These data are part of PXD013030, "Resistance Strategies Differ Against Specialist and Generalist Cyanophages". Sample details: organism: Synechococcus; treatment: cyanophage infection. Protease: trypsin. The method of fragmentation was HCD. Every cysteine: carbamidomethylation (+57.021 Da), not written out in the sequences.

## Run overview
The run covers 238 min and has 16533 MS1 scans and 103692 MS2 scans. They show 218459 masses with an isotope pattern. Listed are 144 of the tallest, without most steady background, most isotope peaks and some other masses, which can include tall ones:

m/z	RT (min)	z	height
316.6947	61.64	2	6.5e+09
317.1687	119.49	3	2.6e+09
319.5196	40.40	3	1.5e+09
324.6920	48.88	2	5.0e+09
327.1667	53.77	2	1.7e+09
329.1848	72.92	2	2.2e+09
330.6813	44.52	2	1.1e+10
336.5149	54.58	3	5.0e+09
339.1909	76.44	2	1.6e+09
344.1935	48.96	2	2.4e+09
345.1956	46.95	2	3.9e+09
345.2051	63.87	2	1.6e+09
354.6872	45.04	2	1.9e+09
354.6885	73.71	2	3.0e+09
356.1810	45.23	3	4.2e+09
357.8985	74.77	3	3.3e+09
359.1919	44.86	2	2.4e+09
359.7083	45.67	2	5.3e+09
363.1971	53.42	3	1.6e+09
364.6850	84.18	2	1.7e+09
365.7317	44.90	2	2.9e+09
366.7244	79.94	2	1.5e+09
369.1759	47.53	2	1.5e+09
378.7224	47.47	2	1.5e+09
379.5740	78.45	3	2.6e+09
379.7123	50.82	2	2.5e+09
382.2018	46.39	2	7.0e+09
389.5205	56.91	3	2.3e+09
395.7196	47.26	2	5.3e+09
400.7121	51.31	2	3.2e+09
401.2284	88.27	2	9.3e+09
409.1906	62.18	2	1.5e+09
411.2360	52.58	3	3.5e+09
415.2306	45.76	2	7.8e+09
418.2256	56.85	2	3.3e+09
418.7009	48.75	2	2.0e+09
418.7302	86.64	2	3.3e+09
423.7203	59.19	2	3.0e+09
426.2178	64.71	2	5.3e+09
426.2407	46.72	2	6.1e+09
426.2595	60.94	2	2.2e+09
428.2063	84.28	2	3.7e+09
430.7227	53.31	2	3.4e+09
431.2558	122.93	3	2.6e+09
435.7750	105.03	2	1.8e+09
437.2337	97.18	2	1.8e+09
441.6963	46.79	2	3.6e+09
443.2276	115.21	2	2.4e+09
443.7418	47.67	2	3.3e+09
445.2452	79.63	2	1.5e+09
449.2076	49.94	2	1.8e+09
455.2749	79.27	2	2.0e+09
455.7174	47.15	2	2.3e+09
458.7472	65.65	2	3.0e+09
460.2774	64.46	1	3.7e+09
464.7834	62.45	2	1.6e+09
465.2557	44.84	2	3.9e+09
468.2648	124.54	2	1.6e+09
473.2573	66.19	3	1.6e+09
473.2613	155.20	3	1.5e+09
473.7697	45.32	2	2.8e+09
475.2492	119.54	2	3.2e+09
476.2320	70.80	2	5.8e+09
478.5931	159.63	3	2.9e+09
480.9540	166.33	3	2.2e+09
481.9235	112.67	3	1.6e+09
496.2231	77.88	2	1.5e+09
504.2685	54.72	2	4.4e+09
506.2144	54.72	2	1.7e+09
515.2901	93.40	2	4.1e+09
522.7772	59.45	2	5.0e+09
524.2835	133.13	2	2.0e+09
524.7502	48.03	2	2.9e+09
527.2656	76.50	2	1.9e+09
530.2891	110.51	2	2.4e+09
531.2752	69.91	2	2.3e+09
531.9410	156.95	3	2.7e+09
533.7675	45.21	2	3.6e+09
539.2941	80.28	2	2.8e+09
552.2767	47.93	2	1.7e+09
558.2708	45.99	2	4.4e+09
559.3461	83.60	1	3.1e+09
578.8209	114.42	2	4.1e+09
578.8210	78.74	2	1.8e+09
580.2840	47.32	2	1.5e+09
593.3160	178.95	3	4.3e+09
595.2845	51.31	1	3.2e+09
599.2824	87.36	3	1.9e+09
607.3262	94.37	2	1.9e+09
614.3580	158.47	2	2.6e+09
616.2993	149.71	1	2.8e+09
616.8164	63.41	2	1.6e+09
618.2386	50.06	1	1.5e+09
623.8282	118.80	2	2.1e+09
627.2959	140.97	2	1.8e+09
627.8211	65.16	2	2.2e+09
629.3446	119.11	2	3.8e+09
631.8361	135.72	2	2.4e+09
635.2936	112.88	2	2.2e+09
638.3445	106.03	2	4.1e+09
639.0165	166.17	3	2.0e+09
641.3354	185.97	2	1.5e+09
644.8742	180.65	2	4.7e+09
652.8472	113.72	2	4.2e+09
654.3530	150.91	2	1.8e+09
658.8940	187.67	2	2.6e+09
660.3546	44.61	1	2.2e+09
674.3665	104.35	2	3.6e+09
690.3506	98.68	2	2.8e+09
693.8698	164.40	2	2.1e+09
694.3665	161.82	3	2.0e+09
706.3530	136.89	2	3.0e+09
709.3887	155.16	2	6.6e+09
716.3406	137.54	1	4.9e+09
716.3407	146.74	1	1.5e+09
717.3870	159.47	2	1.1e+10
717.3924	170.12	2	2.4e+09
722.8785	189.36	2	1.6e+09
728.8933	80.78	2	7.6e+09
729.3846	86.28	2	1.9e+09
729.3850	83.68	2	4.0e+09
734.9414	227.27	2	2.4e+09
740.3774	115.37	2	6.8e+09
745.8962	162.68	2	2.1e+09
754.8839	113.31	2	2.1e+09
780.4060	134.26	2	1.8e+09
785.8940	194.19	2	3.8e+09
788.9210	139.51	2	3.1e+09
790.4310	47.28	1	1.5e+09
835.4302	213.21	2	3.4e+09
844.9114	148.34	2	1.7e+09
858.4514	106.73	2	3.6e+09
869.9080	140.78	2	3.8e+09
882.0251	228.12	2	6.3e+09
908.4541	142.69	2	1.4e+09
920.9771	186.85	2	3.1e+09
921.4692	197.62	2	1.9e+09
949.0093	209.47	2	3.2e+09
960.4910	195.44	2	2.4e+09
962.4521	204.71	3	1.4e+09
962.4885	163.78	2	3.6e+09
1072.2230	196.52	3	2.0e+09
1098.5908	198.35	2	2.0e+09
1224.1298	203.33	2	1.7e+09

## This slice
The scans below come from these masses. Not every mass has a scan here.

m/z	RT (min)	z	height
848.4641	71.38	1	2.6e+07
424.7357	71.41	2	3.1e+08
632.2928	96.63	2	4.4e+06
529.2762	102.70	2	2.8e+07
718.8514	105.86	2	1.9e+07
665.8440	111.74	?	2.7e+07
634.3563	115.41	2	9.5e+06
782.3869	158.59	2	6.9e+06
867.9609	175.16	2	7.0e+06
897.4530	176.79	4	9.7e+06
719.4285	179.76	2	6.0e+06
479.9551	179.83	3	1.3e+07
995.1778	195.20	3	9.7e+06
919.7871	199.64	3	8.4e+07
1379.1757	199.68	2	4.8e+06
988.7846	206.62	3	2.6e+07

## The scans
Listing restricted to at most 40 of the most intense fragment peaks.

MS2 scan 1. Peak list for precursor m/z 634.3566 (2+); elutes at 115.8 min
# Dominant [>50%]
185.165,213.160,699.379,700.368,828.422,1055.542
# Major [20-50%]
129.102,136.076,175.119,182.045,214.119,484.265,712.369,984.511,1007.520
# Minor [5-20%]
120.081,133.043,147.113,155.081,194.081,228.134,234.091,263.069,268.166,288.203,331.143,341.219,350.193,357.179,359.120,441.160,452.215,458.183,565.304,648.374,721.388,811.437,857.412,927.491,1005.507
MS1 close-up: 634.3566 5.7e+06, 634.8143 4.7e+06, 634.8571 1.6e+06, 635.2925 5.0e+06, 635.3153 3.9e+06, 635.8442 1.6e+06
Fragment ions:
* 699.38 = y7
* 1055.54 = y11
* 185.17 = a2
* 828.42 = y8
* 213.16 = b2
* 984.51 = y10
* 175.12 = y1
* 341.22 = b4
* 228.13 = int AGV
* 648.37 = b7-H2O
* 357.18 = int AGVE
* 927.49 = y9
* 268.17 = int PLG
* 350.19 = y7++
Peptide call: VLAGVEPLGAGER
Confidence: secure
Further peaks fit a co-eluting peptide: VNDEVFLAM(+15.99)SK (2+), giving y1 147.11, b2 214.12, y4 452.22, y5 565.30, y6 712.37, y7 811.44

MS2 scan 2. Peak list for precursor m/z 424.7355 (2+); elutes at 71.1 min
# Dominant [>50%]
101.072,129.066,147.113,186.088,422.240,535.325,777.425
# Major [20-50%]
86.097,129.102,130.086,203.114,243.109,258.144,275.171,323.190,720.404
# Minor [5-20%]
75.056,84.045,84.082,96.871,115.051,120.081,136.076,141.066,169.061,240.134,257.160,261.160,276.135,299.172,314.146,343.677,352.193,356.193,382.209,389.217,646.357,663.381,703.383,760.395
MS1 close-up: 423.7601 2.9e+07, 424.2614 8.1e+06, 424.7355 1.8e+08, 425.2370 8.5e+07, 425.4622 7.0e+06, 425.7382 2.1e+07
Fragment ions:
* 129.07 = b2
* 101.07 = a2
* 535.33 = y4
* 777.43 = y7
* 147.11 = y1
* 186.09 = b3
* 422.24 = y3
* 275.17 = y2
* 720.40 = y6
* 129.10 = y1-H2O
* 86.10 = imm. L/I
* 130.09 = y1-NH3
* 258.14 = y2-NH3
* 243.11 = int GGQ
* 257.16 = y2-H2O
* 276.14 = int FQ
* 314.15 = b4
* 84.08 = imm. K-NH3
* 352.19 = y6-NH3++
* 120.08 = imm. F
* 115.05 = int GG
* 646.36 = y5-NH3
* 299.17 = int GQL
* 663.38 = y5
* 84.05 = imm. Q-NH3
* 760.40 = y7-NH3
* 389.22 = y7++
* 261.16 = int LF
* 703.38 = y6-NH3
* 356.19 = int GGQL
Peptide call: AGGQLFQK
Confidence: secure

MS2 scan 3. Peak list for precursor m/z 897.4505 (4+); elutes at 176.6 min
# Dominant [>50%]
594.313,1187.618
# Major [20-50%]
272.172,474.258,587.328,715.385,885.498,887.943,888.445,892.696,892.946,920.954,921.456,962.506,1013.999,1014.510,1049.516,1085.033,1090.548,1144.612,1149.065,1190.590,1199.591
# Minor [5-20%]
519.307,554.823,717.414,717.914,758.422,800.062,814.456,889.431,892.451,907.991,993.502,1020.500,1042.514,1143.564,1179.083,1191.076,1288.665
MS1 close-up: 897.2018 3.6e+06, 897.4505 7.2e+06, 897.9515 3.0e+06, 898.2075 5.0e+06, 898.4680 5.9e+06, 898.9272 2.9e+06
Fragment ions:
* 1187.62 = y10
* 594.31 = y10++
* 921.46 = b17++ isotope
* 1049.52 = b19++
* 920.95 = b17++
* 1085.03 = b20++
* 1199.59 = b22++
* 962.51 = y8
* 1190.59 = b22-H2O++
* 892.70 = prec-NH3++++
* 1014.00 = b18++
* 1149.07 = b21++
* 892.95 = prec-NH3++++ isotope
* 1042.51 = b10
* 800.06 = b22+++
* 1143.56 = b11
* 1288.67 = y11
* 1191.08 = b22-NH3++
* 892.45 = prec-H2O++++
* 758.42 = y6
Peptide call: RVDADGVITDTPDRSELWAAQTPQGFQVDQLR picked at isotope +2
Confidence: probable

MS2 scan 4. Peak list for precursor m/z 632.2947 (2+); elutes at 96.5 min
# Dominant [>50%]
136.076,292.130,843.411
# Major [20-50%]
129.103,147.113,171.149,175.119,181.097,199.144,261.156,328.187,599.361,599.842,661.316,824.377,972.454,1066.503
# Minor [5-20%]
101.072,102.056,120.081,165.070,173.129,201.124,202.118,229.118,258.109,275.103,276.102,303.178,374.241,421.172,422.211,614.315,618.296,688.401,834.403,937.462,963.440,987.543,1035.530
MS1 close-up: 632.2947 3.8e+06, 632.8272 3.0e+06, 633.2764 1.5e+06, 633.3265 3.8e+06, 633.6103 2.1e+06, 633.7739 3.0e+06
Fragment ions:
* 136.08 = imm. Y
* 843.41 = y6
* 292.13 = b2
* 972.45 = y7
* 175.12 = y1
* 422.21 = y6++
* 421.17 = b3
* 275.10 = b2-NH3
* 303.18 = y2
* 102.06 = imm. E
* 101.07 = imm. Q
* 618.30 = y4
* 258.11 = int QE
Peptide call: YQEPQWEQR
Confidence: secure
Further peaks fit a co-eluting peptide: VVEIYGPESSGK (2+), giving y1 147.11, b2 199.14, b3 328.19, y7 661.32, y8 824.38, y9 937.46, y10 1066.50

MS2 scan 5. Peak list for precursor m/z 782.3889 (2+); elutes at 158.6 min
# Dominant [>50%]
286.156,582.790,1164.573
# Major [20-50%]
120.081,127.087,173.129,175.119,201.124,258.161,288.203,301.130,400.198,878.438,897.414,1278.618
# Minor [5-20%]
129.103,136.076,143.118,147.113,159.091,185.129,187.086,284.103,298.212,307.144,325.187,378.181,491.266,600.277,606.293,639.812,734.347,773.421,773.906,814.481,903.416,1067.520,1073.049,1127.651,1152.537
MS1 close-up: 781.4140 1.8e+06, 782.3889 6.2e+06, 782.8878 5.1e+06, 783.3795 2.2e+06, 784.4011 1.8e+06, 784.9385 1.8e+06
Fragment ions:
* 1164.57 = y10
* 286.16 = b2
* 582.79 = y10++
* 258.16 = a2
* 1278.62 = y11
* 400.20 = b3
* 897.41 = y7
* 301.13 = int WN
* 185.13 = int LA
* 734.35 = y6
* 1067.52 = y9
* 129.10 = y1-H2O
* 136.08 = imm. Y
* 307.14 = y2
* 147.11 = y1
* 159.09 = imm. W
* 606.29 = y5
* 639.81 = y11++
* 491.27 = y4
* 378.18 = y3
Peptide call: VWNPGLYQDLACK
Confidence: secure

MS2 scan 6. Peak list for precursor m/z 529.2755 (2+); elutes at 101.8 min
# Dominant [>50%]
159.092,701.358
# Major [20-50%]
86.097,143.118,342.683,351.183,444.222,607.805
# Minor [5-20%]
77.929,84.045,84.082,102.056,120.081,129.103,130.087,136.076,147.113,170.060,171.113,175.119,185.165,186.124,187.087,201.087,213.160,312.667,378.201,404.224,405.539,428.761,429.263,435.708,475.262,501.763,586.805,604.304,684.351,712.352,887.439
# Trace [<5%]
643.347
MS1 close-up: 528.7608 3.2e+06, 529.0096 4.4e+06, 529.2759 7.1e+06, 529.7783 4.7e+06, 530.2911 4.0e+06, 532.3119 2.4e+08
Fragment ions:
* 159.09 = imm. W
* 701.36 = y7
* 351.18 = y7++
* 143.12 = a2
* 444.22 = y8++
* 435.71 = y8-NH3++
* 475.26 = y5
* 171.11 = b2
* 887.44 = y8
* 604.30 = y6
* 175.12 = y1
* 102.06 = imm. E
* 404.22 = y4
* 201.09 = int EA
* 84.05 = imm. E-H2O
Peptide call: AVWPEAASAR
Confidence: secure

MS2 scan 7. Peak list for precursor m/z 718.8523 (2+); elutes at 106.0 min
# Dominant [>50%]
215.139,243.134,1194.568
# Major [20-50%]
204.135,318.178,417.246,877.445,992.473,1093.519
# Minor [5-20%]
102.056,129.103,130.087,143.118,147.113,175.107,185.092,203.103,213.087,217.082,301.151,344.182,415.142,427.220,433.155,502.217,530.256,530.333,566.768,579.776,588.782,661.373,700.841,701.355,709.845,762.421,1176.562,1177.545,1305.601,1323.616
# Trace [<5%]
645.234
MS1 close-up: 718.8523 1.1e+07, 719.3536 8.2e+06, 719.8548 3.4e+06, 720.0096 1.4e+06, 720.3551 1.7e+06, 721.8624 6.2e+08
Fragment ions:
* 243.13 = b2
* 215.14 = a2
* 1194.57 = y11
* 318.18 = y3
* 992.47 = y9
* 1093.52 = y10
* 417.25 = y4
* 204.14 = y2
* 877.45 = y8
* 530.33 = y5
* 762.42 = y7
* 217.08 = int TD
* 661.37 = y6
* 709.85 = prec-H2O++
* 344.18 = b3
* 203.10 = int TT
* 1323.62 = y12
* 301.15 = y3-NH3
* 129.10 = y1-H2O
* 175.11 = int TT-CO
* 185.09 = int TT-H2O
* 427.22 = b4-H2O
* 588.78 = y11-H2O++
* 1177.55 = y11-NH3
* 130.09 = y1-NH3
* 147.11 = y1
* 102.06 = imm. E
* 1176.56 = y11-H2O
* 433.16 = int TTDD
* 1305.60 = y12-H2O
Peptide call: IETTDDTMLVNGK
Confidence: secure

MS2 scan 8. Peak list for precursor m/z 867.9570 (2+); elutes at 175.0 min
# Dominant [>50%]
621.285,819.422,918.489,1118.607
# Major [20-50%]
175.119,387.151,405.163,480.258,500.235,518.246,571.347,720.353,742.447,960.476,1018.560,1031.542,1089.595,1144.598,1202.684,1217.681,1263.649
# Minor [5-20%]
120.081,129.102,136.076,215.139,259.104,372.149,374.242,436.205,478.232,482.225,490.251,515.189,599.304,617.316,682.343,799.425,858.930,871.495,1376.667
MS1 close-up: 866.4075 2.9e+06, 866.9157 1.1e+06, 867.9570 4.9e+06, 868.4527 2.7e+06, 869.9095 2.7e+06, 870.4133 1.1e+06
Fragment ions:
* 1118.61 = y11
* 621.29 = y6
* 918.49 = y9
* 819.42 = y8
* 1217.68 = y12
* 720.35 = y7
* 500.24 = b5-H2O
* 387.15 = b4-H2O
* 518.25 = b5
* 405.16 = b4
* 129.10 = y1-H2O
* 599.30 = b6-H2O
* 617.32 = b6
* 215.14 = int TL
* 799.43 = b8-H2O
* 436.21 = y4
* 490.25 = a5
Peptide call: SSETLVSLVVVGQDSSK
Confidence: probable

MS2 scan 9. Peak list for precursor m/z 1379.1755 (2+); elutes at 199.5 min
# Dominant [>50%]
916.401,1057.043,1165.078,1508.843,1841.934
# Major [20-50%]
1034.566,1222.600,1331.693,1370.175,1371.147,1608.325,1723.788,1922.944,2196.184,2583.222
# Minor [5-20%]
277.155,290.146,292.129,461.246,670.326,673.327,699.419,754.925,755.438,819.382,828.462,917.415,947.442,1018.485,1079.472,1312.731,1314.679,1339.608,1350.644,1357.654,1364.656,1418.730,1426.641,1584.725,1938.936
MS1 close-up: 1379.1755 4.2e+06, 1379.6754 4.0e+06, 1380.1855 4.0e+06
Fragment ions:
* 1057.04 = y18++
* 1165.08 = y20++
* 1841.93 = y16
* 916.40 = b8
* 1370.18 = prec-H2O++
* 2583.22 = b23
* 1723.79 = b15
* 1034.57 = y9
* 1222.60 = y21++
* 1331.69 = y12
* 1314.68 = y12-NH3
* 947.44 = b17++
* 1938.94 = y17-H2O
* 1418.73 = y13
* 1426.64 = b12
* 1339.61 = b11
* 292.13 = int QY
* 1079.47 = b9
* 290.15 = y2
Peptide call: IAEDTDRDYFLSPAEAVQYGLIDR
Confidence: probable

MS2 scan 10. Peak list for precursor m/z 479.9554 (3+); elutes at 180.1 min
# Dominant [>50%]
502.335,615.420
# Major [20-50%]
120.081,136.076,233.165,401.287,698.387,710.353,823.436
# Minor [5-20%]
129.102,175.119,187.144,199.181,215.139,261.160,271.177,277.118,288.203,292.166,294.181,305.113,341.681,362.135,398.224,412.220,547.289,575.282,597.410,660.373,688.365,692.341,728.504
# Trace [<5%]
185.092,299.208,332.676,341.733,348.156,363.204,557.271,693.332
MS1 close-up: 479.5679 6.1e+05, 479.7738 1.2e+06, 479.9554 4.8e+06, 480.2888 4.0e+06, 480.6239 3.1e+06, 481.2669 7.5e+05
Fragment ions:
* 502.34 = y4
* 615.42 = y5
* 136.08 = imm. Y
* 710.35 = b6
* 401.29 = y3
* 823.44 = b7
* 175.12 = y1
* 288.20 = y2
* 728.50 = y6
* 597.41 = y5-H2O
* 187.14 = int LT-CO
* 547.29 = b5
* 215.14 = int LT
* 271.18 = y2-NH3
* 692.34 = b6-H2O
* 292.17 = b2
* 412.22 = b7++
* 363.20 = b3
* 348.16 = int PSY
* 185.09 = int PS
* 299.21 = y5-H2O++
Peptide call: YKAPSYLLTLIR
Confidence: secure

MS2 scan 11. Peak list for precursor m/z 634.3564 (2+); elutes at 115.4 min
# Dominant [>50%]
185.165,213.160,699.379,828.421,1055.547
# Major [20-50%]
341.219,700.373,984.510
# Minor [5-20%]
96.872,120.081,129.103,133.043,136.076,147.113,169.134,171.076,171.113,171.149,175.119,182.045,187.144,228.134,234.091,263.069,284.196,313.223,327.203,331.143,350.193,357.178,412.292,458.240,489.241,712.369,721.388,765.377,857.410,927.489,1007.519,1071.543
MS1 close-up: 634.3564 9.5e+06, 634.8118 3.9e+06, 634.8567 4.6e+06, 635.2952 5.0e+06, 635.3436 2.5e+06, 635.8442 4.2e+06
The same precursor as scan 1 and at about the same time. The peaks in common include that scan's b4, y1, y7, y7++, y8, y9, y10 and y11.
Fragment ions:
* 699.38 = y7
* 1055.55 = y11
* 185.17 = a2
* 213.16 = b2
* 828.42 = y8
* 984.51 = y10
* 341.22 = b4
* 228.13 = int AGV
* 175.12 = y1
* 927.49 = y9
* 357.18 = int AGVE
* 350.19 = y7++
* 284.20 = b3
* 489.24 = y5
* 313.22 = a4
* 171.11 = int LG
Peptide call: VLAGVEPLGAGER
Confidence: secure

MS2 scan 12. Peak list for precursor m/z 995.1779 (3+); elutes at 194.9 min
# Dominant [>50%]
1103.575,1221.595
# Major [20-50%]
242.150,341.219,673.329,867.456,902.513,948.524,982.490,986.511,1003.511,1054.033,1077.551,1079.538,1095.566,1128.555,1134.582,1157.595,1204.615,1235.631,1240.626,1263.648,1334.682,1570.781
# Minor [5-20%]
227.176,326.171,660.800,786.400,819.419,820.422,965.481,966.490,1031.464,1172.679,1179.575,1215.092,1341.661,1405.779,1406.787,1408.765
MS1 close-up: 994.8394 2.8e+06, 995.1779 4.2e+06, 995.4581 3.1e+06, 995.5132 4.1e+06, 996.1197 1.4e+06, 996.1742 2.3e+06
Fragment ions:
* 1079.54 = y21++
* 242.15 = b2
* 966.49 = b10-NH3
* 1215.09 = y24++
* 820.42 = y15-NH3++
* 1179.58 = y23++
Peptide call: LQAQLAEAASAGSQLAAM(+15.99)EVSSHALVQER picked at isotope +1
Confidence: uncertain

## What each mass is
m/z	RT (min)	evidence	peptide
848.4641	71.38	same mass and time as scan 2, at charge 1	AGGQLFQK
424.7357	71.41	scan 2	AGGQLFQK
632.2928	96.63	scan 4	YQEPQWEQR
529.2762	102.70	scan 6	AVWPEAASAR
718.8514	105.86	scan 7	IETTDDTMLVNGK
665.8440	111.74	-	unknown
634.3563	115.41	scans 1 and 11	VLAGVEPLGAGER
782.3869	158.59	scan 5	VWNPGLYQDLACK
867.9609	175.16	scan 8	SSETLVSLVVVGQDSSK
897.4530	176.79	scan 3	RVDADGVITDTPDRSELWAAQTPQGFQVDQLR picked at isotope +2
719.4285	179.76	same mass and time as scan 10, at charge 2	YKAPSYLLTLIR
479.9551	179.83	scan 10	YKAPSYLLTLIR
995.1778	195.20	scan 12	LQAQLAEAASAGSQLAAM(+15.99)EVSSHALVQER picked at isotope +1 (uncertain)
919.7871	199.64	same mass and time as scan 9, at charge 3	IAEDTDRDYFLSPAEAVQYGLIDR
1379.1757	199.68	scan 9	IAEDTDRDYFLSPAEAVQYGLIDR
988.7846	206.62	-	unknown